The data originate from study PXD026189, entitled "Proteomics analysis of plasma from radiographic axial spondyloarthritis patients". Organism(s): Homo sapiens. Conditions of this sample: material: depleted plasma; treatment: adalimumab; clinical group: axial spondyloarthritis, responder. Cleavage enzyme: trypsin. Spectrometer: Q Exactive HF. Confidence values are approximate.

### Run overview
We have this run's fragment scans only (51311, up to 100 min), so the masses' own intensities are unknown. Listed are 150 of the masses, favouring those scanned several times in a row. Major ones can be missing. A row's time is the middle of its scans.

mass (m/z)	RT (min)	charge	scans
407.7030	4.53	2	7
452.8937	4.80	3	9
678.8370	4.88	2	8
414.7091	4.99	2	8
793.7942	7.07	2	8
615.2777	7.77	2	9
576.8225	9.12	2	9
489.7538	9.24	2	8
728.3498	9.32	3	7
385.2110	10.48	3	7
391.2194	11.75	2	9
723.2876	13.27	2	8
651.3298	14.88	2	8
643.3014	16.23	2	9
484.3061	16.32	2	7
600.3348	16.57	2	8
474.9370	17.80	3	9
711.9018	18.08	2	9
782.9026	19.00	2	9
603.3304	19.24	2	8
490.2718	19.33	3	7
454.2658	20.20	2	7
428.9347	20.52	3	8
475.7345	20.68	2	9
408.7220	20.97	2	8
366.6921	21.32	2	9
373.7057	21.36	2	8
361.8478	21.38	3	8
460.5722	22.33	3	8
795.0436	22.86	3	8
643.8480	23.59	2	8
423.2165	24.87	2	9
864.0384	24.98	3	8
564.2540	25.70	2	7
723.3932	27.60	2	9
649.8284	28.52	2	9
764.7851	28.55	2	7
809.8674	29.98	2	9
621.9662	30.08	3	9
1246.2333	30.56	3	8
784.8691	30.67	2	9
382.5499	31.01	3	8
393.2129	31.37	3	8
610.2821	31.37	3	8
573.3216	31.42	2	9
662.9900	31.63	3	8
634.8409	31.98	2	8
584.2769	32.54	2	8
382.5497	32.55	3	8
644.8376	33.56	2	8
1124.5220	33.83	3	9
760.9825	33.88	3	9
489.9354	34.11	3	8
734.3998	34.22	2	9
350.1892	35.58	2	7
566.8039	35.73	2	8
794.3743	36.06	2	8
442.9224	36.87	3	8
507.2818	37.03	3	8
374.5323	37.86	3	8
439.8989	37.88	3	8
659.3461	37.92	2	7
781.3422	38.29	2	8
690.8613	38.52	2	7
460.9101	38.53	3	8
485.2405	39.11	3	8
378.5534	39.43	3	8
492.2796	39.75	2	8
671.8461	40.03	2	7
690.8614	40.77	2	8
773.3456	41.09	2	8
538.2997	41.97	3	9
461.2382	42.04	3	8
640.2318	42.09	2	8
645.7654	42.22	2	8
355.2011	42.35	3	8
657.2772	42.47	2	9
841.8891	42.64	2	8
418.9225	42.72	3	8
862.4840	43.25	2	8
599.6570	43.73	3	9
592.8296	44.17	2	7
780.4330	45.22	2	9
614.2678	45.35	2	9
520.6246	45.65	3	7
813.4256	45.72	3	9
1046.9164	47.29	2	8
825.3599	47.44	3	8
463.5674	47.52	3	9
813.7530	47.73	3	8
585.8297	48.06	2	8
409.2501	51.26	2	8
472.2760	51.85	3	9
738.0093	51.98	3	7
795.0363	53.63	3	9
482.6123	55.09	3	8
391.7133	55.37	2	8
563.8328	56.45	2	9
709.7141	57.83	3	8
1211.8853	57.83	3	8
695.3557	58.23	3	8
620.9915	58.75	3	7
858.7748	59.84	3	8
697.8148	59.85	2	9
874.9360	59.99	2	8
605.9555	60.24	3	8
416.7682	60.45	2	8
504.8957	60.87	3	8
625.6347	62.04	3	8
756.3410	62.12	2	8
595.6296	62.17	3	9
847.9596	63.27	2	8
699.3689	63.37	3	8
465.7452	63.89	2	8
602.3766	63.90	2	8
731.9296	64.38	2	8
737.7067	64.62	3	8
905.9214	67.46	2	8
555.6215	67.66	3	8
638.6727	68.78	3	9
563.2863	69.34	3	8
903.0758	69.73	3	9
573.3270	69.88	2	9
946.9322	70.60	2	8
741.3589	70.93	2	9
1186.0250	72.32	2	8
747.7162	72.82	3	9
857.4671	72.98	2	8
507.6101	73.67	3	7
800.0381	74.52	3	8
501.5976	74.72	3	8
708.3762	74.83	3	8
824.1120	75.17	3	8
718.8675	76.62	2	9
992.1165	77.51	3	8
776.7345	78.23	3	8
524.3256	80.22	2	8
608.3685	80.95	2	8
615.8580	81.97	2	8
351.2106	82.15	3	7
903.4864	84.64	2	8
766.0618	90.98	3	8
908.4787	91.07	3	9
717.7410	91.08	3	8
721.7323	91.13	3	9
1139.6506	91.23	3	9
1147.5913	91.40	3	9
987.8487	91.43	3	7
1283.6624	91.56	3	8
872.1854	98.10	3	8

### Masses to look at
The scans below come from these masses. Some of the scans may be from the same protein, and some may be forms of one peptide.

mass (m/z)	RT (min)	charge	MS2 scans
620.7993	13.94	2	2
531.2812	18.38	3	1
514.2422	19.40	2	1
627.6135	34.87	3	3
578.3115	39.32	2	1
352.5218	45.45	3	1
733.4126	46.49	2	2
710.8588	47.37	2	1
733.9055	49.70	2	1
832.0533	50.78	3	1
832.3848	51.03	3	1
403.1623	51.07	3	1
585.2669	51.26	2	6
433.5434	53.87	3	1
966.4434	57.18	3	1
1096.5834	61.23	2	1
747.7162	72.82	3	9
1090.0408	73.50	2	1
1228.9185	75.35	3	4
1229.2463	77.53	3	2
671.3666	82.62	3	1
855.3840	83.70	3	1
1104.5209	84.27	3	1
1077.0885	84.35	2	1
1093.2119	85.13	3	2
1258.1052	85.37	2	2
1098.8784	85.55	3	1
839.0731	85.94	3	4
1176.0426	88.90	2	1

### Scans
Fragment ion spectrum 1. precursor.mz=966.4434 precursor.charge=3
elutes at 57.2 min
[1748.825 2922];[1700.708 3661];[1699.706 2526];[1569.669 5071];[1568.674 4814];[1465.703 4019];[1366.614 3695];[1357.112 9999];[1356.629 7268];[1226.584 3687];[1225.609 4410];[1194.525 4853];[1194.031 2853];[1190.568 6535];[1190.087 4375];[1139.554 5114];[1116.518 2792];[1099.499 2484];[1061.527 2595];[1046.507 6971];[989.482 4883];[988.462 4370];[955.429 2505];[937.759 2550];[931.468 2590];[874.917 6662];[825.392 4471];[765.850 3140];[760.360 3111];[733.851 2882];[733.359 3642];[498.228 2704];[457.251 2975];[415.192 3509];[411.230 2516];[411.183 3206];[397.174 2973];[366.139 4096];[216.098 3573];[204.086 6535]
Assignment: MHQSLTQQ(+0.98)RSSDMSLPDSM(+15.99)GAFNRR, probability 10%; else MHQSLTQ(+0.98)QRSSDMSLPDSM(+15.99)GAFNRR, probability 10%; else MHQSLTQQRSSDMSLPDSM(+15.99)GAFNRR isolated at M+1, probability 5%
Source protein: Transmembrane protein 255A (TMEM255A, Q5JRV8), if the peptide is right
Marked peaks (first sequence): b8 at 955.429

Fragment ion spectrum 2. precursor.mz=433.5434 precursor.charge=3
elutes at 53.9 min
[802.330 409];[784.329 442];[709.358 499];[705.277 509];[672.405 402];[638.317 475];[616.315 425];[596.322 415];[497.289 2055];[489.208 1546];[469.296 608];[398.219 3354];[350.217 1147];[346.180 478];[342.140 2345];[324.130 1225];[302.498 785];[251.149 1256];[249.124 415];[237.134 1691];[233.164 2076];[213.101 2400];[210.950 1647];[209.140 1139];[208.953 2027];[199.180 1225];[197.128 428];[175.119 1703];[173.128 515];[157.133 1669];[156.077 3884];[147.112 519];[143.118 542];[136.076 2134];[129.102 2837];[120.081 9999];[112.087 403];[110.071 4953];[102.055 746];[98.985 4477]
Assignment: FLHVPDTFEGH, probability 99%
Source protein: Inter-alpha-trypsin inhibitor heavy chain H2 (ITIH2, P19823)
Marked peaks: imm E at 102.055, imm H at 110.071, imm F at 120.081, y1 at 156.077, internal VP at 197.128, internal HV-CO at 209.140, y2 at 213.101, a2 at 233.164, internal HV at 237.134, internal TF at 249.124, internal LH at 251.149, y3-H2O at 324.130, y3 at 342.140, b6-H2O++ at 346.180, internal LHV at 350.217, b3 at 398.219, y4 at 489.208, b4 at 497.289, y6 at 705.277, b6 at 709.358, y7-H2O at 784.329, y7 at 802.330

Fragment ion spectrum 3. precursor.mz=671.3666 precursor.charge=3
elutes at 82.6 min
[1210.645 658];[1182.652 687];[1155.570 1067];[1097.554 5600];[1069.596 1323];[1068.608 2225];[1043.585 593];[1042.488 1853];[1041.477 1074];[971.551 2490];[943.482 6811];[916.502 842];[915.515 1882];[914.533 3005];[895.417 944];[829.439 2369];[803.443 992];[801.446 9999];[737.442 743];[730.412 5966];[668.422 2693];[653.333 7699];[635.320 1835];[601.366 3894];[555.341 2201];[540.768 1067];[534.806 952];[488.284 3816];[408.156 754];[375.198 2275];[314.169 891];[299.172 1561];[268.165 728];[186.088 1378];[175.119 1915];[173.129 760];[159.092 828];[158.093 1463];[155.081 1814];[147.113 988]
Assignment: RWLVLC(+57.02)N(+0.98)PGLAEIIAER isolated at M+1, probability 90%
Source protein: Glycogen phosphorylase, muscle form (PYGM, P00489, Oryctolagus cuniculus), a common contaminant
Marked peaks: internal PG at 155.081, y1-NH3 at 158.093, imm W at 159.092, y1 at 175.119, internal PGL at 268.165, internal LAE at 314.169, y3 at 375.198, y4 at 488.284, y10++ at 534.806, b9-NH3++ at 540.768, b4 at 555.341, y5 at 601.366, b5 at 668.422, y6 at 730.412, y7 at 801.446, y8 at 914.533, b7 at 943.482, y9 at 971.551, y10 at 1068.608, b9 at 1097.554, a10 at 1182.652, b10 at 1210.645

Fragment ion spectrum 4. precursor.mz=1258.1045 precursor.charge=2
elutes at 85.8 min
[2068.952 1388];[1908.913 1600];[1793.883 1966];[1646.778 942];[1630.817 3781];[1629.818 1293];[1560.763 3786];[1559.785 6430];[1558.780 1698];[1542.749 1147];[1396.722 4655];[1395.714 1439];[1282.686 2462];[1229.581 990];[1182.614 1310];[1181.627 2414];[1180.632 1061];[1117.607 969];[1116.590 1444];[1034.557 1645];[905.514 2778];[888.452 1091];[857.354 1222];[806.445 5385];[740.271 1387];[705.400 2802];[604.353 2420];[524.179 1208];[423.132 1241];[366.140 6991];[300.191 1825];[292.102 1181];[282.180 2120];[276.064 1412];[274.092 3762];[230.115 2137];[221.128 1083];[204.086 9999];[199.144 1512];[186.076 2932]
Assignment: VVTFC(+57.02)DYAYNTFQ(+0.98)VTTGGMVLK, probability 99%
Source protein: Complement C1q subcomponent subunit B (C1QB, P02746)
Marked peaks: b2 at 199.144, internal C(+57.02)D at 276.064, b3-H2O at 282.180, b3 at 300.191, internal FC(+57.02)D at 423.132, internal TFC(+57.02)D at 524.179, y6 at 604.353, y7 at 705.400, y8 at 806.445, y16-H2O++ at 888.452, y9 at 905.514, y10 at 1034.557, y11 at 1181.627, y12 at 1282.686, y13 at 1396.722, y14-NH3 at 1542.749, y14 at 1559.785, y15 at 1630.817, y16 at 1793.883, y17 at 1908.913, y18 at 2068.952

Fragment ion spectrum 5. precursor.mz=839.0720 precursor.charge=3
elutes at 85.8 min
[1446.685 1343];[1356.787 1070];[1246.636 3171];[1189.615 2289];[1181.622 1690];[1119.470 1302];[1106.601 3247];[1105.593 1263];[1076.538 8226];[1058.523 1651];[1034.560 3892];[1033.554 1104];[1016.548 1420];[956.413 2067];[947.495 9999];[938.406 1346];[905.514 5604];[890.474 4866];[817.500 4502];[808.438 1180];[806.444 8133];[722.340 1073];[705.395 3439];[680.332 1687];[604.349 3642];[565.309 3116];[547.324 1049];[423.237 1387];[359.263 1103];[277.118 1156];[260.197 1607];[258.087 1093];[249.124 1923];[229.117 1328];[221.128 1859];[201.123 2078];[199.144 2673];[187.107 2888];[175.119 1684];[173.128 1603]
The same neutral mass as scan 4, at another charge and at about the same time. The peaks in common include scan 4's b2, y6, y7, y8, y9, y10 and y11.
Assignment: VVTFC(+57.02)DYAYNTFQ(+0.98)VTTGGMVLK, probability 80%; else VVTFC(+57.02)DYAYNTFQVTTGGMVLK isolated at M+1, probability 15%
The 1 Da shift has two readings: isotope or deamidation.
Source protein: Complement C1q subcomponent subunit B (C1QB, P02746)
Marked peaks (first sequence): b2 at 199.144, y2 at 260.197, y3 at 359.263, y5 at 547.324, y6 at 604.349, y7 at 705.395, y8 at 806.444, y9 at 905.514, b8-H2O at 938.406, b8 at 956.413, y10-H2O at 1016.548, y10 at 1034.560, b9 at 1119.470, y11 at 1181.622

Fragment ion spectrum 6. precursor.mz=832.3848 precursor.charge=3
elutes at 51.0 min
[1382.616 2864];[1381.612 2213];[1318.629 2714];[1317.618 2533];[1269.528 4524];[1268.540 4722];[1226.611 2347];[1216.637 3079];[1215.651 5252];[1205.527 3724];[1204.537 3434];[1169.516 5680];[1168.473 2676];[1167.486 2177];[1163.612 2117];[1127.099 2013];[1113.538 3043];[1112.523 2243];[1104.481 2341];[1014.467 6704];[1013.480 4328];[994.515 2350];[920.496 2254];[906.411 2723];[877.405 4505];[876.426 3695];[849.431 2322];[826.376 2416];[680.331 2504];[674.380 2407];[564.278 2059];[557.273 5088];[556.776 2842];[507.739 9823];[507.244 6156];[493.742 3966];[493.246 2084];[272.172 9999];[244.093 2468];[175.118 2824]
Assignment: DQ(+0.98)TIRFDHVITNM(+15.99)NNNYEPR isolated at M+1, probability 75%; else DQTIRFDHVITN(+0.98)M(+15.99)NNNYEPR isolated at M+1, probability 5%
Source protein: Complement C1q subcomponent subunit B (C1QB, P02746), if the peptide is right
Marked peaks (first sequence): y1 at 175.118, y2 at 272.172, b8++ at 507.739, b9++ at 557.273, y4 at 564.278, precursor-NH3+++ at 826.376, b7 at 877.405, y7 at 906.411, b8 at 1014.467, b9 at 1113.538, y9 at 1167.486, y10-CH4SO at 1204.537, b10 at 1226.611, y10 at 1268.540, y11-CH4SO at 1317.618, y11-CH4SO isotope at 1318.629, y11 at 1381.612, y11 isotope at 1382.616

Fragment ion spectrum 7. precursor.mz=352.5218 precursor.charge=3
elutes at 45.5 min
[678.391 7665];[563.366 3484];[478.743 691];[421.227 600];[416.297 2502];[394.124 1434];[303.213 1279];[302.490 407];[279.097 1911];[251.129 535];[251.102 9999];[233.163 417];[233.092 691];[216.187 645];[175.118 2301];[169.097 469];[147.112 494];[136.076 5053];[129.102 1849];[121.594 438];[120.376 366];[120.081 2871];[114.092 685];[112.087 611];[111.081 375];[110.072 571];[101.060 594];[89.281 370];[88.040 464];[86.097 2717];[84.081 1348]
Assignment: VDYDFLKR, probability 99%
Source protein: Inter-alpha-trypsin inhibitor heavy chain H2 (ITIH2, P19823)
Marked peaks: imm K-NH3 at 84.081, imm L/I at 86.097, imm D at 88.040, imm R-NH3 at 112.087, imm F at 120.081, imm Y at 136.076, y1 at 175.118, internal DY-CO at 251.102, internal DY at 279.097, y2 at 303.213, internal DYD at 394.124, y3 at 416.297, y6++ at 421.227, y7++ at 478.743, y4 at 563.366, y5 at 678.391

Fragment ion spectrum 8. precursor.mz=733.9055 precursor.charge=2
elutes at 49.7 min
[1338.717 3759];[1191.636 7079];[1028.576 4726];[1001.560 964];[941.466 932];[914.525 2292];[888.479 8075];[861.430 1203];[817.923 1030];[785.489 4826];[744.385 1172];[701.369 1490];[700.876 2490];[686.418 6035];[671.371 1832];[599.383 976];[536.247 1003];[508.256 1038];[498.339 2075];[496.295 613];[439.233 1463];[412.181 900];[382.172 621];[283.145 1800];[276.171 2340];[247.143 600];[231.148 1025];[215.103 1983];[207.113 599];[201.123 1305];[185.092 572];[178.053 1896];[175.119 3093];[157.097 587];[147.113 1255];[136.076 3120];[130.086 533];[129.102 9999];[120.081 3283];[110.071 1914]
Assignment: KFYNQ(+0.98)VSTPLLR, probability 98%
Source protein: Inter-alpha-trypsin inhibitor heavy chain H2 (ITIH2, P19823)
Marked peaks: imm F at 120.081, imm Y at 136.076, y1 at 175.119, b2 at 276.171, b3 at 439.233, y4 at 498.339, b4-NH3 at 536.247, y5 at 599.383, y6 at 686.418, y7 at 785.489, y8 at 914.525, y9 at 1028.576, y10 at 1191.636, y11 at 1338.717

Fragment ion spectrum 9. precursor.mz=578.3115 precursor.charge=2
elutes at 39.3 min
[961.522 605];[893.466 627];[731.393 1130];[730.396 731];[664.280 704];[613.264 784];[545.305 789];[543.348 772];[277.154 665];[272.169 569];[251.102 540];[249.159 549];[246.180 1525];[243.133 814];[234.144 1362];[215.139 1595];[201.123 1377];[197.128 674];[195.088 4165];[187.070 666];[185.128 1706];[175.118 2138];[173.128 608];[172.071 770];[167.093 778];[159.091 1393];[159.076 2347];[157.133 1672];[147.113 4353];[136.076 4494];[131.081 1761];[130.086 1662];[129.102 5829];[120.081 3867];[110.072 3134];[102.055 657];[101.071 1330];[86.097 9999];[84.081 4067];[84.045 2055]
Assignment: GHFDGVPVISK, probability 60%
Source protein: Inter-alpha-trypsin inhibitor heavy chain H2 (ITIH2, P19823), if the peptide is right
Marked peaks: imm K-NH3 at 84.081, imm L/I at 86.097, imm H at 110.072, imm F at 120.081, y1-H2O at 129.102, y1-NH3 at 130.086, y1 at 147.113, a2 at 167.093, internal IS-CO at 173.128, b2 at 195.088, internal VP at 197.128, internal IS at 201.123, y2 at 234.144, y5 at 543.348, b6 at 613.264, y9 at 961.522

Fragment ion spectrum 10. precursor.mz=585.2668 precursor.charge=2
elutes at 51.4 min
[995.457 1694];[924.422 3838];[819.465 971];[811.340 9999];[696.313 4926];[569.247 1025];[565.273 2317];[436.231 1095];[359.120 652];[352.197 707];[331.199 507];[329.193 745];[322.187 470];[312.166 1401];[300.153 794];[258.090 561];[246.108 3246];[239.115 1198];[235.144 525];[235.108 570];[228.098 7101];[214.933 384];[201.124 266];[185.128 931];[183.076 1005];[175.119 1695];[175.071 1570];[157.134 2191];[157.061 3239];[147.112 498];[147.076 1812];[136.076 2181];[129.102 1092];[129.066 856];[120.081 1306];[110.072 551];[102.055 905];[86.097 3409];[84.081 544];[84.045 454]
Assignment: SSALDMENFR, probability 99%
Source protein: Inter-alpha-trypsin inhibitor heavy chain H2 (ITIH2, P19823)
Marked peaks: imm E-H2O at 84.045, imm L/I at 86.097, imm E at 102.055, imm F at 120.081, a2 at 147.076, b2-H2O at 157.061, internal AL-CO at 157.134, b2 at 175.071, y1 at 175.119, internal AL at 185.128, b3-H2O at 228.098, b3 at 246.108, internal ALD at 300.153, y2 at 322.187, y3 at 436.231, y4 at 565.273, y5 at 696.313, y6 at 811.340, y7 at 924.422, y8 at 995.457

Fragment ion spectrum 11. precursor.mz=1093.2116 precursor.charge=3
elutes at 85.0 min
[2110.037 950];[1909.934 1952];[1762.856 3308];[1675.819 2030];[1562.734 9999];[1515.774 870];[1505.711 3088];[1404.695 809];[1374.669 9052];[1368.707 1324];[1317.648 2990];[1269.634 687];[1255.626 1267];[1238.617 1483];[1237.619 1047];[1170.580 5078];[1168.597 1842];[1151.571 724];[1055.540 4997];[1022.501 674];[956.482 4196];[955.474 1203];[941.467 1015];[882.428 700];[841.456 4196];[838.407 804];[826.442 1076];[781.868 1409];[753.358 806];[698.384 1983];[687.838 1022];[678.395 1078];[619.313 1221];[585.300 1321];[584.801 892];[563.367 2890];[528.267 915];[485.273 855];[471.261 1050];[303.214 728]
Relative to scan 7, this peptide measures about 2222.07 Da heavier. The peaks in common include scan 7's y2, y4 and y5.
Assignment: NVKENIQDNISLFSLGMGFDVDYDFLKR, probability 99%
Source protein: Inter-alpha-trypsin inhibitor heavy chain H2 (ITIH2, P19823)
Marked peaks: y2 at 303.214, b4 at 471.261, internal KENI at 485.273, y4 at 563.367, b10++ at 584.801, b5 at 585.300, b11-H2O++ at 619.313, y5 at 678.395, y11++ at 687.838, b6 at 698.384, y12++ at 753.358, y13++ at 781.868, b7 at 826.442, y14++ at 838.407, y6 at 841.456, b8 at 941.467, y7 at 956.482, b10-NH3 at 1151.571, b10 at 1168.597, y9 at 1170.580, b11-H2O at 1237.619, b11-H2O isotope at 1238.617, b11 at 1255.626, y10 at 1317.648, b12 at 1368.707, y11 at 1374.669, y12 at 1505.711, b13 at 1515.774, y13 at 1562.734, y14 at 1675.819, y15 at 1762.856, y16 at 1909.934, y18 at 2110.037

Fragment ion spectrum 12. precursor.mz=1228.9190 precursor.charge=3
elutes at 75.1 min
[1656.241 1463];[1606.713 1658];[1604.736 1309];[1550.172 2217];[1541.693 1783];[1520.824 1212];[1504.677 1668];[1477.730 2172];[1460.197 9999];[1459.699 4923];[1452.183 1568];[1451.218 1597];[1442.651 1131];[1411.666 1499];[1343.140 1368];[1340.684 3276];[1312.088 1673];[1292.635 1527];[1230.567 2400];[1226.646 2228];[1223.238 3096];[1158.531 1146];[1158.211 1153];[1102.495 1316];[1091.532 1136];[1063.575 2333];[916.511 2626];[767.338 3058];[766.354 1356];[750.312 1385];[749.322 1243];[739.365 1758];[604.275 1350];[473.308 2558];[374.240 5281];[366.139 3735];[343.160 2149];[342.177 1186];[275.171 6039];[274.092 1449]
Assignment: NVQFN(+0.98)YPHTSVTDVTQNNFHNYFGGSEIVVAGK, probability 20%; else NVQFNYPHTSVTDVTQ(+0.98)NNFHNYFGGSEIVVAGK, probability 15%; else N(+0.98)VQFNYPHTSVTDVTQNNFHNYFGGSEIVVAGK, probability 15%; else NVQFNYPHTSVTDVTQN(+0.98)NFHNYFGGSEIVVAGK, probability 15%
Too few site-determining ions to place the modification firmly.
Source protein: Inter-alpha-trypsin inhibitor heavy chain H2 (ITIH2, P19823), if the peptide is right
Marked peaks (first sequence): y3 at 275.171, b3 at 342.177, y4 at 374.240, y5 at 473.308, b5 at 604.275, y14++ at 739.365, b6-H2O at 749.322, b6-NH3 at 750.312, b6 at 767.338, y10 at 916.511, y11 at 1063.575, b9 at 1102.495, precursor-NH3+++ at 1223.238, y12 at 1226.646, y13 at 1340.684, y27-NH3++ at 1451.218, y27++ at 1459.699, y27++ isotope at 1460.197, y14 at 1477.730, b13 at 1504.677, b27-NH3++ at 1541.693, b27++ at 1550.172, b28++ at 1606.713, b29++ at 1656.241

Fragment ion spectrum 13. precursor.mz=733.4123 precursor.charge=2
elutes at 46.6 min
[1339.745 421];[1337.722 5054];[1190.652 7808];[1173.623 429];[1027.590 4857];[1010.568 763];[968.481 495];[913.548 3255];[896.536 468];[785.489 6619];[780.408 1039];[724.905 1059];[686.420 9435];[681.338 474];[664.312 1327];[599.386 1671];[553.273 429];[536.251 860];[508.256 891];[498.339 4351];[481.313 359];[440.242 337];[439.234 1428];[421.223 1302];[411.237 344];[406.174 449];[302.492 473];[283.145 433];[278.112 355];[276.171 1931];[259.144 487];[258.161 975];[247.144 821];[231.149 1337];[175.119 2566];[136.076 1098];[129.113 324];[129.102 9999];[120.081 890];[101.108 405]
Compared with scan 8, this peptide measures about 0.99 Da lighter. Recurring here: scan 8's b2, b3, y1, y4, y5, y6 and y7. Shifted by that mass: that scan's y8 to 913.548, y9 to 1027.590, y10 to 1190.652, y11 to 1337.722.
Assignment: KFYNQVSTPLLR, probability 99%
Source protein: Inter-alpha-trypsin inhibitor heavy chain H2 (ITIH2, P19823)
Marked peaks: a1 at 101.108, imm F at 120.081, imm R at 129.113, imm Y at 136.076, y1 at 175.119, b2-H2O at 258.161, b2-NH3 at 259.144, b2 at 276.171, internal YN at 278.112, internal YNQ at 406.174, a3 at 411.237, b3-H2O at 421.223, b3 at 439.234, y4-NH3 at 481.313, y4 at 498.339, b4-NH3 at 536.251, b4 at 553.273, y5 at 599.386, b5-NH3 at 664.312, b5 at 681.338, y6 at 686.420, precursor-NH3++ at 724.905, b6 at 780.408, y7 at 785.489, y8 at 913.548, b8 at 968.481, y9-NH3 at 1010.568, y9 at 1027.590, y10-NH3 at 1173.623, y10 at 1190.652, y11 at 1337.722

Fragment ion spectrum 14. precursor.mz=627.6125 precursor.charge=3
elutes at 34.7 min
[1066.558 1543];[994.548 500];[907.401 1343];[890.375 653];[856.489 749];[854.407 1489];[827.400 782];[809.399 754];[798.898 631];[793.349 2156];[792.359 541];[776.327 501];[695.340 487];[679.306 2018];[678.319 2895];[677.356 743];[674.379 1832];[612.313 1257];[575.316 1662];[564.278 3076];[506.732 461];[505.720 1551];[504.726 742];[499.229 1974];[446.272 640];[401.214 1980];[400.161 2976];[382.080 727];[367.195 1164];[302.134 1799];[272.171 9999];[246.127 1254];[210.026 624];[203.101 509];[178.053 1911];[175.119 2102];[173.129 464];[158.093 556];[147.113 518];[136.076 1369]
Assignment: FDHVITNM(+15.99)NNN(+0.98)YEPR, probability 45%; else FDHVITNM(+15.99)NN(+0.98)NYEPR, probability 35%; else FDHVITNM(+15.99)N(+0.98)NNYEPR, probability 10%
Too few site-determining ions to place the modification firmly.
Source protein: Complement C1q subcomponent subunit B (C1QB, P02746)
Marked peaks (first sequence): imm Y at 136.076, y1-NH3 at 158.093, y1 at 175.119, y2 at 272.171, b3 at 400.161, y3 at 401.214, b4 at 499.229, y4 at 564.278, b5 at 612.313, y5 at 679.306, y6-NH3 at 776.327, y6 at 793.349, b7-H2O at 809.399, b7 at 827.400

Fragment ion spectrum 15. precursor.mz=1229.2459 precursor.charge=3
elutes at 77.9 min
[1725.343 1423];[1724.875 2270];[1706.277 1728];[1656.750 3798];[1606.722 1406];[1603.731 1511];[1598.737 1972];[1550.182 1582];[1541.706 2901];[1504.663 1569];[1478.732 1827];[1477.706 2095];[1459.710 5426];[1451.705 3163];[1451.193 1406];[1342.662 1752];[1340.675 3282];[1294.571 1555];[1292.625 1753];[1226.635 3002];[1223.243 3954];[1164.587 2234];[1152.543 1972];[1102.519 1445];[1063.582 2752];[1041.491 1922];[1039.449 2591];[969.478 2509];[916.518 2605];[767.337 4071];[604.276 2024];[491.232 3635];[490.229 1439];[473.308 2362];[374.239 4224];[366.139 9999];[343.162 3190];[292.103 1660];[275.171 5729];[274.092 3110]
Assignment: N(+0.98)VQFNYPHTSVTDVTQNNFHNYFGGSEIVVAGK isolated at M+1, probability 65%; else N(+0.98)VQFNYPHTSVTDVTQNNFHN(+0.98)YFGGSEIVVAGK, probability 5%
Source protein: Inter-alpha-trypsin inhibitor heavy chain H2 (ITIH2, P19823), if the peptide is right
Marked peaks (first sequence): y3 at 275.171, b3 at 343.162, y4 at 374.239, y5 at 473.308, b4 at 490.229, b5 at 604.276, b6 at 767.337, y10 at 916.518, y19++ at 1041.491, y11 at 1063.582, precursor-NH3+++ at 1223.243, y12 at 1226.635, y13 at 1340.675, y25++ at 1342.662, y27-NH3++ at 1451.193, y27-NH3++ isotope at 1451.705, y27++ at 1459.710, b13 at 1504.663, b27++ at 1550.182, b14 at 1603.731, b28++ at 1606.722

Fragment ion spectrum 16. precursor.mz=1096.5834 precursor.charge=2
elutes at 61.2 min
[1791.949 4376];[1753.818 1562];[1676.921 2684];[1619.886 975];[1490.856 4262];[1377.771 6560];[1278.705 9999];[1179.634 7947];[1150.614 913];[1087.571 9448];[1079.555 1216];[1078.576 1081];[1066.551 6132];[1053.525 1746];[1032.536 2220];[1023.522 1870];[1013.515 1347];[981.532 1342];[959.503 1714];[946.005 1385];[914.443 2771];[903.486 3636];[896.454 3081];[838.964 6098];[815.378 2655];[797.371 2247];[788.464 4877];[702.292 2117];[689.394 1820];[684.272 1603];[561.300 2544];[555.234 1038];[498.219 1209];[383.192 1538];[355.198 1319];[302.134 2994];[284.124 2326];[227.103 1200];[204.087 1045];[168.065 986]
Assignment: ETAVDGELVVLYDVKREEK, probability 90%
Source protein: Inter-alpha-trypsin inhibitor heavy chain H2 (ITIH2, P19823)
Marked peaks: b3-H2O at 284.124, b3 at 302.134, b4-H2O at 383.192, b5-H2O at 498.219, y4 at 561.300, y5 at 689.394, b7 at 702.292, y6 at 788.464, b8-H2O at 797.371, b8 at 815.378, y14++ at 838.964, y7 at 903.486, b9 at 914.443, y16++ at 946.005, y17++ at 981.532, b10 at 1013.515, b18++ at 1023.522, y8 at 1066.551, precursor-H2O++ at 1087.571, y9 at 1179.634, y10 at 1278.705, y11 at 1377.771, y12 at 1490.856, y13 at 1619.886, y14 at 1676.921, y15 at 1791.949

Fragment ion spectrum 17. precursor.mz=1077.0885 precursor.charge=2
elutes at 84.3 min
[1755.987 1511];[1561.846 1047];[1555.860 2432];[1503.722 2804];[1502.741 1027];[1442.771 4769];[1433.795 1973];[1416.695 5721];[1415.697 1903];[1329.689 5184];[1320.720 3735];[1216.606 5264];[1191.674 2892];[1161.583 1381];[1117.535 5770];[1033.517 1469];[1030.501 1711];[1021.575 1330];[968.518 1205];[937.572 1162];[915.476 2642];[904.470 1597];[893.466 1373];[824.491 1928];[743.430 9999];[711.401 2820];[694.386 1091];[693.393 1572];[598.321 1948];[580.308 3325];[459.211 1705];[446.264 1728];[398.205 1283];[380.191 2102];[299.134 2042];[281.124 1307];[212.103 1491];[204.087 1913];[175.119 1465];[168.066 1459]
Assignment: PNSVSLIILVSDGDPTVGELK, probability 99%
Source protein: Inter-alpha-trypsin inhibitor heavy chain H2 (ITIH2, P19823)
Marked peaks: b2 at 212.103, b3-H2O at 281.124, b3 at 299.134, b4-H2O at 380.191, b4 at 398.205, y4 at 446.264, b6-H2O at 580.308, b6 at 598.321, b7-H2O at 693.393, b7-NH3 at 694.386, b7 at 711.401, y7 at 743.430, b8 at 824.491, y9 at 915.476, b9 at 937.572, y10 at 1030.501, y11 at 1117.535, y12 at 1216.606, y13 at 1329.689, y14 at 1442.771, y15 at 1555.860, y17 at 1755.987

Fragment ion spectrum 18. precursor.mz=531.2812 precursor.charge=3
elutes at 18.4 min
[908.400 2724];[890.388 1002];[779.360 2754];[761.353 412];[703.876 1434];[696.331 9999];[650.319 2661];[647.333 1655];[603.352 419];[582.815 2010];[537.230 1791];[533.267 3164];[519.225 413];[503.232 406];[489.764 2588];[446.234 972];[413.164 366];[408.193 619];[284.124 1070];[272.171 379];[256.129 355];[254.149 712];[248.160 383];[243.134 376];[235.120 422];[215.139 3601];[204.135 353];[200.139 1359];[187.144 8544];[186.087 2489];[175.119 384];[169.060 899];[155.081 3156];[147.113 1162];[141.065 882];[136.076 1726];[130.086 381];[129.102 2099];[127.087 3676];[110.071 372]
Assignment: ANLQ(+0.98)SVPHASASRPR, probability 90%
Source protein: Apolipoprotein L1 (APOL1, O14791)
Marked peaks: imm H at 110.071, b2-NH3 at 169.060, y1 at 175.119, b2 at 186.087, y2 at 272.171, y9++ at 489.764, y11++ at 582.815, y12++ at 647.333, y13++ at 703.876

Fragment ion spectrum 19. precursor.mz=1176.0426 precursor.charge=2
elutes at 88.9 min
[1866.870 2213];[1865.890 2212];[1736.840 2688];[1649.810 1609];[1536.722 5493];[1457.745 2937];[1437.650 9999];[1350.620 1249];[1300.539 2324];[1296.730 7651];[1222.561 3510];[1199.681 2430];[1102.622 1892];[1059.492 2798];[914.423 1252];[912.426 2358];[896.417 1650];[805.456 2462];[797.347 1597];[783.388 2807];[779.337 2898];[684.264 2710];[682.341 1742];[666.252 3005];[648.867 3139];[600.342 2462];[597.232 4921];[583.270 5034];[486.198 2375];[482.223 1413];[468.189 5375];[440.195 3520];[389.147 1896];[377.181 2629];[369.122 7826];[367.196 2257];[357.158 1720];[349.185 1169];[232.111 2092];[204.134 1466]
Assignment: EPC(+57.02)VESLVSQYFQ(+0.98)TVTDYGK, probability 99%
Source protein: Apolipoprotein A-II (APOA2, P02652)
Marked peaks: y2 at 204.134, y3-H2O at 349.185, internal PC(+57.02)V at 357.158, y3 at 367.196, b3-H2O at 369.122, internal C(+57.02)VE at 389.147, b4-H2O at 468.189, y4 at 482.223, b4 at 486.198, y5 at 583.270, b5-H2O at 597.232, y6 at 682.341, b6-H2O at 684.264, y7 at 783.388, b7-H2O at 797.347, b8-H2O at 896.417, y8 at 912.426, b8 at 914.423, y9 at 1059.492, y10 at 1222.561, y11 at 1350.620, y12 at 1437.650, y13 at 1536.722, y14 at 1649.810, y15 at 1736.840, y16 at 1865.890

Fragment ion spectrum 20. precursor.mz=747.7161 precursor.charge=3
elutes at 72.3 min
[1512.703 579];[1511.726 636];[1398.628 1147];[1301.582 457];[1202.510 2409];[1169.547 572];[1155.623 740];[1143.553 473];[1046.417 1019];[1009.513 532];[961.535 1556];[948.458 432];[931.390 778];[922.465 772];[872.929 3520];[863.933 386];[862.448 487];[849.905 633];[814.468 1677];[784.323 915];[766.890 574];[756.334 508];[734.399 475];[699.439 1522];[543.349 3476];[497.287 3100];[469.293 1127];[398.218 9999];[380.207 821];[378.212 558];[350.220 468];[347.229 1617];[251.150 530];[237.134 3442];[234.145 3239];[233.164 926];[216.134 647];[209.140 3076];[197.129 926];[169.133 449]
Against scan 2, this peptide measures about 942.52 Da heavier. Shared peaks include scan 2's b3 and b4. Shifted by that mass: scan 2's y2 to 1155.623 (y11 here).
Assignment: FLHVPDTFEGHFDGVPVISK, probability 99%
Source protein: Inter-alpha-trypsin inhibitor heavy chain H2 (ITIH2, P19823)
Marked peaks: internal VP-CO at 169.133, internal VP at 197.129, internal HV-CO at 209.140, y2-H2O at 216.134, a2 at 233.164, y2 at 234.145, internal HV at 237.134, internal LH at 251.150, y3 at 347.229, y7++ at 350.220, b3-H2O at 380.207, b3 at 398.218, a4 at 469.293, b4 at 497.287, y5 at 543.349, y7 at 699.439, y14++ at 766.890, y8 at 814.468, b15++ at 849.905, y16-H2O++ at 863.933, y16++ at 872.929, y17++ at 922.465, y9 at 961.535, b10 at 1143.553, y11 at 1155.623

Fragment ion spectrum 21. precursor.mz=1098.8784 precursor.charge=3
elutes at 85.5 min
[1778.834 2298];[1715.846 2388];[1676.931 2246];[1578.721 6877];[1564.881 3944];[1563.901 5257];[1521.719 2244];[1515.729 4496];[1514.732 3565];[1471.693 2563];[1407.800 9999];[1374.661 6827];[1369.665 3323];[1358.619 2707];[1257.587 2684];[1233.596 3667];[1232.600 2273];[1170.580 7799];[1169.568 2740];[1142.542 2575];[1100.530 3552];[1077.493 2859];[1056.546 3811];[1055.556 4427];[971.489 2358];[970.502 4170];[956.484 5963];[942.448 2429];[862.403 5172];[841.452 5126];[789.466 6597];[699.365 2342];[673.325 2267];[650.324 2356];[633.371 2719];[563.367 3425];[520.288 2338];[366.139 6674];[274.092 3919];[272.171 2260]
Assignment: NVKEN(+0.98)IQDNISLFSLGM(+15.99)GFDVDYDFLKR, probability 45%; else N(+0.98)VKENIQDNISLFSLGM(+15.99)GFDVDYDFLKR, probability 35%
Too few site-determining ions to place the modification firmly.
Source protein: Inter-alpha-trypsin inhibitor heavy chain H2 (ITIH2, P19823), if the peptide is right
Marked peaks (first sequence): y4 at 563.367, y10-H2O++ at 650.324, b6 at 699.365, y6 at 841.452, b8 at 942.448, y7 at 956.484, y8 at 1055.556, b10 at 1169.568, y9 at 1170.580, y11 at 1374.661, y13-CH4SO at 1514.732, y13-CH4SO isotope at 1515.729, y12 at 1521.719, y13 at 1578.721, y15 at 1778.834

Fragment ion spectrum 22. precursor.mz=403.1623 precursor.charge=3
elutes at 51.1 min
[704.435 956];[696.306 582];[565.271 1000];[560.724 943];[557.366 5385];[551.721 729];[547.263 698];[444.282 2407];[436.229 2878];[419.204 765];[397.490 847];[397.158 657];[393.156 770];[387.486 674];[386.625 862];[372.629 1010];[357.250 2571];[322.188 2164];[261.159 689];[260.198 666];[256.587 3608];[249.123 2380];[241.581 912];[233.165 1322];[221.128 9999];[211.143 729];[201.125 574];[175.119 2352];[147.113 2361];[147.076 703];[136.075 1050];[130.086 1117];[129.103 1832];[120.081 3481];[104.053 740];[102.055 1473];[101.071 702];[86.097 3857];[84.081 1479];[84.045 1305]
Against scan 10, the neutral mass is about 37.95 Da heavier. Recurring here: scan 10's y1, y2, y3, y4 and y5.
Assignment: SSALDMENFR and a calcium ion in place of two protons (+37.947 Da), position not fixed by the fragments, probability 90%
Source protein: Inter-alpha-trypsin inhibitor heavy chain H2 (ITIH2, P19823)
Marked peaks: imm E-H2O at 84.045, imm L/I at 86.097, imm E at 102.055, imm M at 104.053, imm F at 120.081, a2 at 147.076, y1 at 175.119, y2 at 322.188, precursor-H2O+++ at 397.158, precursor-NH3+++ at 397.490, y3-NH3 at 419.204, y3 at 436.229, y4-H2O at 547.263, y9-H2O++ at 551.721, y9++ at 560.724, y4 at 565.271, y5 at 696.306

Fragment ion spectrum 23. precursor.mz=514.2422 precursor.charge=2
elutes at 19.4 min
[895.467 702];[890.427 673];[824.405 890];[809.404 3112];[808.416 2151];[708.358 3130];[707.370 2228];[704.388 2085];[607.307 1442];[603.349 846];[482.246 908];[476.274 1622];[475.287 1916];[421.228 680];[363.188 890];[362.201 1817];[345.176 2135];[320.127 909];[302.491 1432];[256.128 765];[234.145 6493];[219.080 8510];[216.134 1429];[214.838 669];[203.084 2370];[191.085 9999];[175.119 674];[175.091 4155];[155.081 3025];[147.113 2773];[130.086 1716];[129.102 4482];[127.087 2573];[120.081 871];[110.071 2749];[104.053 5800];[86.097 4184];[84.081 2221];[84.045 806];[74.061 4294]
Assignment: M(+15.99)ATTMIQ(+0.98)SK, probability 95%
Source protein: Inter-alpha-trypsin inhibitor heavy chain H2 (ITIH2, P19823)
Marked peaks: imm T at 74.061, imm K-NH3 at 84.081, imm L/I at 86.097, imm M at 104.053, y1-H2O at 129.102, y1-NH3 at 130.086, y1 at 147.113, b2-CH4SO at 155.081, a2 at 191.085, y2-H2O at 216.134, b2 at 219.080, y2 at 234.145, b3-CH4SO at 256.128, b3 at 320.127, y3-H2O at 345.176, y3 at 363.188, y4 at 476.274, precursor-CH4SO++ at 482.246, y5 at 607.307, y6 at 708.358, y7 at 809.404

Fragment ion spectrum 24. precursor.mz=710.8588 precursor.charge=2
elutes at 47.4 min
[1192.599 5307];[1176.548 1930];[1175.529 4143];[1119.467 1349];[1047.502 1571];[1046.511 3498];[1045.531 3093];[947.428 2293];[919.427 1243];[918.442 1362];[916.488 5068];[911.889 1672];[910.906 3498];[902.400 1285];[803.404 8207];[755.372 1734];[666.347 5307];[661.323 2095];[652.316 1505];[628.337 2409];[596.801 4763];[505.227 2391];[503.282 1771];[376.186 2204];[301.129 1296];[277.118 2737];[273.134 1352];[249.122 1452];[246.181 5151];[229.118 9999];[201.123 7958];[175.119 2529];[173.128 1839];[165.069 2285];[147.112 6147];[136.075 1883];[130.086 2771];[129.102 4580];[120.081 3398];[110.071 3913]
Assignment: VQ(+0.98)FELHYQEVK, probability 99%
Source protein: Inter-alpha-trypsin inhibitor heavy chain H2 (ITIH2, P19823)
Marked peaks: imm H at 110.071, imm F at 120.081, y1-H2O at 129.102, y1-NH3 at 130.086, imm Y at 136.075, y1 at 147.112, a2 at 201.123, b2 at 229.118, y2 at 246.181, internal Q(+0.98)F-CO at 249.122, internal HY-CO at 273.134, internal Q(+0.98)F at 277.118, internal HY at 301.129, b3 at 376.186, y4 at 503.282, b4 at 505.227, y9++ at 596.801, y10-H2O++ at 652.316, y10++ at 661.323, y5 at 666.347, b6 at 755.372, y6 at 803.404, y7 at 916.488, b7 at 918.442, y8 at 1045.531, b9 at 1175.529, y9 at 1192.599

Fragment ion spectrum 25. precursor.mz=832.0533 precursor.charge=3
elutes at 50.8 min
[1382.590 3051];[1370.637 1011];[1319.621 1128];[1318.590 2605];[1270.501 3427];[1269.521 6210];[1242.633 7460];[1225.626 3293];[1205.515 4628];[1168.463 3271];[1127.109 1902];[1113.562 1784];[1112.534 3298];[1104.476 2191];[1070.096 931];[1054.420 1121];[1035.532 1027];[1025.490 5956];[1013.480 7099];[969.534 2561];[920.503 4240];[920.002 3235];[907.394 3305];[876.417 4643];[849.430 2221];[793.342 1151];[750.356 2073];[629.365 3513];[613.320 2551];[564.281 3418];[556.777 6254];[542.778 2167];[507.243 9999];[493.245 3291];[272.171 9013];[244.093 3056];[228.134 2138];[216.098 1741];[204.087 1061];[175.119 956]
Assignment: DQTIRFDHVITNM(+15.99)NNN(+0.98)YEPR, probability 70%; else DQTIRFDHVITNM(+15.99)NN(+0.98)NYEPR, probability 20%
Too few site-determining ions to place the modification firmly.
Source protein: Complement C1q subcomponent subunit B (C1QB, P02746)
Marked peaks (first sequence): y1 at 175.119, a2 at 216.098, b2 at 244.093, y2 at 272.171, b8++ at 507.243, b9++ at 556.777, y4 at 564.281, b10++ at 613.320, y6 at 793.342, b7 at 876.417, y7 at 907.394, b8 at 1013.480, y8 at 1054.420, y9-CH4SO at 1104.476, b9 at 1112.534, y9 at 1168.463, y10-CH4SO at 1205.515, b10 at 1225.626, y10 at 1269.521, y11 at 1382.590

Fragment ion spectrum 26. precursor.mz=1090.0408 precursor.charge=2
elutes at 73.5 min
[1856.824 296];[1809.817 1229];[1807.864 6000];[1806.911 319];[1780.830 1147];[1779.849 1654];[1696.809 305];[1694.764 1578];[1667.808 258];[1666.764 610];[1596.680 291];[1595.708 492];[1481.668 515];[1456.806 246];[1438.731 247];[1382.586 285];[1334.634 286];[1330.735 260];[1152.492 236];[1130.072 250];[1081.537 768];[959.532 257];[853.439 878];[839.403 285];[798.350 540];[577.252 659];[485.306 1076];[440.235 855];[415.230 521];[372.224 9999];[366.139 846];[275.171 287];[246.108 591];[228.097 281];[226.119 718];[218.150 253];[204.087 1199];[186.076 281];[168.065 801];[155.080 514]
Assignment: SSALDMEN(+0.98)FRTEVNVLPGAK, probability 75%
Source protein: Inter-alpha-trypsin inhibitor heavy chain H2 (ITIH2, P19823), if the peptide is right
Marked peaks: internal PG at 155.080, y2 at 218.150, internal PGA at 226.119, b3-H2O at 228.097, b3 at 246.108, y3 at 275.171, y4 at 372.224, y5 at 485.306, b14++ at 798.350, y15++ at 853.439, precursor-NH3++ at 1081.537, b10 at 1152.492, y12 at 1330.735, b12 at 1382.586, b13 at 1481.668, b14 at 1595.708, a15 at 1666.764, b15 at 1694.764, a16 at 1779.849, b16 at 1807.864

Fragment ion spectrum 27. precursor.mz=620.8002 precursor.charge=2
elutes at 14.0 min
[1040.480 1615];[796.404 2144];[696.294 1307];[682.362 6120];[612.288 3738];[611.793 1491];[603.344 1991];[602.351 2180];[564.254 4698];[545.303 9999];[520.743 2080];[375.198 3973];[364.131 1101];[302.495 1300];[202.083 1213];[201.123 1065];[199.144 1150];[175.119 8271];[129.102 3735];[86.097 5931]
Assignment: LSN(+0.98)ENHGIAQ(+0.98)R, probability 95%
Source protein: Inter-alpha-trypsin inhibitor heavy chain H2 (ITIH2, P19823)
Marked peaks: imm L/I at 86.097, y1 at 175.119, b2 at 201.123, y3 at 375.198, y9++ at 520.743, y5 at 545.303, y10++ at 564.254, precursor-H2O++ at 611.793, precursor-NH3++ at 612.288, y6 at 682.362, b6 at 696.294, y7 at 796.404, y9 at 1040.480

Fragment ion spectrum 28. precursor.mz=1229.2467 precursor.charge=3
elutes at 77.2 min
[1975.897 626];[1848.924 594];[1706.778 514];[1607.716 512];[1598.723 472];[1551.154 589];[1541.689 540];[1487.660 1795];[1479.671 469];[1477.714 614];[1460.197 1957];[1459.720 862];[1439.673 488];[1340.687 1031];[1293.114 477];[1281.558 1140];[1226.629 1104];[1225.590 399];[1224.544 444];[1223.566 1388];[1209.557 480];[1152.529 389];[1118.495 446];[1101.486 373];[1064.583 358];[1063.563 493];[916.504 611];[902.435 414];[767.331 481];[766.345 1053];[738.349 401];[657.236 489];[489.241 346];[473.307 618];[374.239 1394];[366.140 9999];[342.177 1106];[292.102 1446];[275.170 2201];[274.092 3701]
Assignment: NVQFNYPHTSVTDVTQN(+0.98)NFHNYFGGSEIVVAGK isolated at M+1, probability 60%; else NVQFNYPHTSVTDVTQ(+0.98)NNFHNYFGGSEIVVAGK isolated at M+1, probability 15%
Source protein: Inter-alpha-trypsin inhibitor heavy chain H2 (ITIH2, P19823), if the peptide is right
Marked peaks (first sequence): y3 at 275.170, b3 at 342.177, y4 at 374.239, y5 at 473.307, b4 at 489.241, a6 at 738.349, b6 at 766.345, y10 at 916.504, y11 at 1063.563, b9 at 1101.486, y12 at 1226.629, y13 at 1340.687, y14-H2O at 1459.720, y27++ at 1460.197, y14 at 1477.714, b27-NH3++ at 1541.689, y29++ at 1598.723

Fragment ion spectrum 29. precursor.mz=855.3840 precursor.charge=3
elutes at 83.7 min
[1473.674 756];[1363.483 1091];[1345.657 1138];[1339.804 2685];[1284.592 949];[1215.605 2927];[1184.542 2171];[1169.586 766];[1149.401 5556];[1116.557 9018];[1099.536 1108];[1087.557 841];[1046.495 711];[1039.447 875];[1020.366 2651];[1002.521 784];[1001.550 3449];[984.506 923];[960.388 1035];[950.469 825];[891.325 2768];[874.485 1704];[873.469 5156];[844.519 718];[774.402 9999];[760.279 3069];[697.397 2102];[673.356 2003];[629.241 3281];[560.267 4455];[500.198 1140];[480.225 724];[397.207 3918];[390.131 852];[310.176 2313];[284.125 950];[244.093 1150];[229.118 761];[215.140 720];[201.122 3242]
Assignment: SLPGESEEMMEEVDQVTLYSYK, probability 99%
Source protein: Inter-alpha-trypsin inhibitor heavy chain H2 (ITIH2, P19823)
Marked peaks: b2 at 201.122, internal TL at 215.140, internal EV at 229.118, internal DQ at 244.093, internal PGE at 284.125, y2 at 310.176, internal EEM at 390.131, y3 at 397.207, internal PGESE at 500.198, y4 at 560.267, internal PGESEE at 629.241, y5 at 673.356, y6 at 774.402, y7 at 873.469, b9 at 960.388, y8-NH3 at 984.506, y9-NH3 at 1099.536, y9 at 1116.557

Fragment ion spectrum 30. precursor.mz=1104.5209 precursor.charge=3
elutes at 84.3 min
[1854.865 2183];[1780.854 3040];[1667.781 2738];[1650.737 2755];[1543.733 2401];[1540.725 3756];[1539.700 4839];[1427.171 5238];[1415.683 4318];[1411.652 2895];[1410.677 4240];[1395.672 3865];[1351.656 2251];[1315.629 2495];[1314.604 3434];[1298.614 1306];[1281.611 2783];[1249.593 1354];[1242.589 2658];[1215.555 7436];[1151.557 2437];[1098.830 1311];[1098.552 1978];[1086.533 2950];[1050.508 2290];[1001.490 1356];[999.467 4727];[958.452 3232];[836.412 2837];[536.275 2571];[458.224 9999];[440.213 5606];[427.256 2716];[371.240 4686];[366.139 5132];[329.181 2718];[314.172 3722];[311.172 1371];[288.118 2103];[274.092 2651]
Assignment: Q(+0.98)AKEPC(+57.02)VESLVSQYFQTVTDYGKDLM(+15.99)EK isolated at M+1, probability 90%
Source protein: Apolipoprotein A-II (APOA2, P02652)
Marked peaks: b3-H2O at 311.172, b3 at 329.181, b4-H2O at 440.213, b4 at 458.224, y4 at 536.275, y7 at 836.412, y8 at 999.467, y9-CH4SO at 1050.508, y10-CH4SO at 1151.557, y10 at 1215.555, b11 at 1242.589, y22++ at 1298.614, y11 at 1314.604, y12 at 1415.683, y24++ at 1427.171, y13 at 1543.733

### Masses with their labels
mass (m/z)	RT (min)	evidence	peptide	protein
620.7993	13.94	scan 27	LSN(+0.98)ENHGIAQ(+0.98)R	ITIH2
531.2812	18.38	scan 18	ANLQ(+0.98)SVPHASASRPR	APOL1
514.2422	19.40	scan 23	M(+15.99)ATTMIQ(+0.98)SK	ITIH2
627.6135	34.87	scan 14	FDHVITNM(+15.99)NNN(+0.98)YEPR (site uncertain)	C1QB
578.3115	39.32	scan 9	GHFDGVPVISK (uncertain)	ITIH2, if the peptide is right
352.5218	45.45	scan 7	VDYDFLKR	ITIH2
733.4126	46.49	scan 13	KFYNQVSTPLLR	ITIH2
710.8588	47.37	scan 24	VQ(+0.98)FELHYQEVK	ITIH2
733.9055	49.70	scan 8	KFYNQ(+0.98)VSTPLLR	ITIH2
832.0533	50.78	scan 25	DQTIRFDHVITNM(+15.99)NNN(+0.98)YEPR (site uncertain)	C1QB
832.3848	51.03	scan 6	DQ(+0.98)TIRFDHVITNM(+15.99)NNNYEPR isolated at M+1 (uncertain)	C1QB, if the peptide is right
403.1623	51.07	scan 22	SSALDMENFR and a calcium ion in place of two protons (+37.947 Da), position not fixed by the fragments	ITIH2
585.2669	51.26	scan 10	SSALDMENFR	ITIH2
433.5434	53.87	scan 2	FLHVPDTFEGH	ITIH2
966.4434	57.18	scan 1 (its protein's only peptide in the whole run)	MHQSLTQQ(+0.98)RSSDMSLPDSM(+15.99)GAFNRR (only a guess)	TMEM255A, if the peptide is right (rests on one peptide)
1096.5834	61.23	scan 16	ETAVDGELVVLYDVKREEK	ITIH2
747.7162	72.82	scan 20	FLHVPDTFEGHFDGVPVISK	ITIH2
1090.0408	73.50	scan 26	SSALDMEN(+0.98)FRTEVNVLPGAK (uncertain)	ITIH2, if the peptide is right
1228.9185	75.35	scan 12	NVQFN(+0.98)YPHTSVTDVTQNNFHNYFGGSEIVVAGK (only a guess)	ITIH2, if the peptide is right
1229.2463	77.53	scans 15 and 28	N(+0.98)VQFNYPHTSVTDVTQNNFHNYFGGSEIVVAGK isolated at M+1 (uncertain)	ITIH2, if the peptide is right
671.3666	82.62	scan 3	RWLVLC(+57.02)N(+0.98)PGLAEIIAER isolated at M+1	PYGM of Oryctolagus cuniculus, a contaminant
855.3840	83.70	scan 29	SLPGESEEMMEEVDQVTLYSYK	ITIH2
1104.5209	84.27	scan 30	Q(+0.98)AKEPC(+57.02)VESLVSQYFQTVTDYGKDLM(+15.99)EK isolated at M+1	APOA2
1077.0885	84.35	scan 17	PNSVSLIILVSDGDPTVGELK	ITIH2
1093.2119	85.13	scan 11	NVKENIQDNISLFSLGMGFDVDYDFLKR	ITIH2
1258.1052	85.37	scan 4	VVTFC(+57.02)DYAYNTFQ(+0.98)VTTGGMVLK	C1QB
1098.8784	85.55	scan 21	NVKEN(+0.98)IQDNISLFSLGM(+15.99)GFDVDYDFLKR (only a guess)	ITIH2, if the peptide is right
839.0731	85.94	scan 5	VVTFC(+57.02)DYAYNTFQ(+0.98)VTTGGMVLK (uncertain)	C1QB
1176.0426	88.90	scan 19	EPC(+57.02)VESLVSQYFQ(+0.98)TVTDYGK	APOA2

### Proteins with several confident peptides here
- Scans 2, 7, 8, 10, 11, 13, 16, 17, 20, 22, 23, 24, 27 and 29: 12 peptides of Inter-alpha-trypsin inhibitor heavy chain H2 (ITIH2, P19823). These scans cover residues 55-76, 85-93, 157-166, 177-187, 223-242, 266-284, 410-430, 437-475 and 488-499 of its 946 residues. Scans 9, 12, 15, 21, 26 and 28 may belong here too.
- Scans 4, 5, 14 and 25: 3 peptides of Complement C1q subcomponent subunit B (C1QB, P02746). These scans cover residues 137-156 and 194-215 of its 253 residues. Scan 6 may belong here too.
- Scans 19 and 30: 2 peptides of Apolipoprotein A-II (APOA2, P02652). These scans cover residues 24-51 of its 100 residues.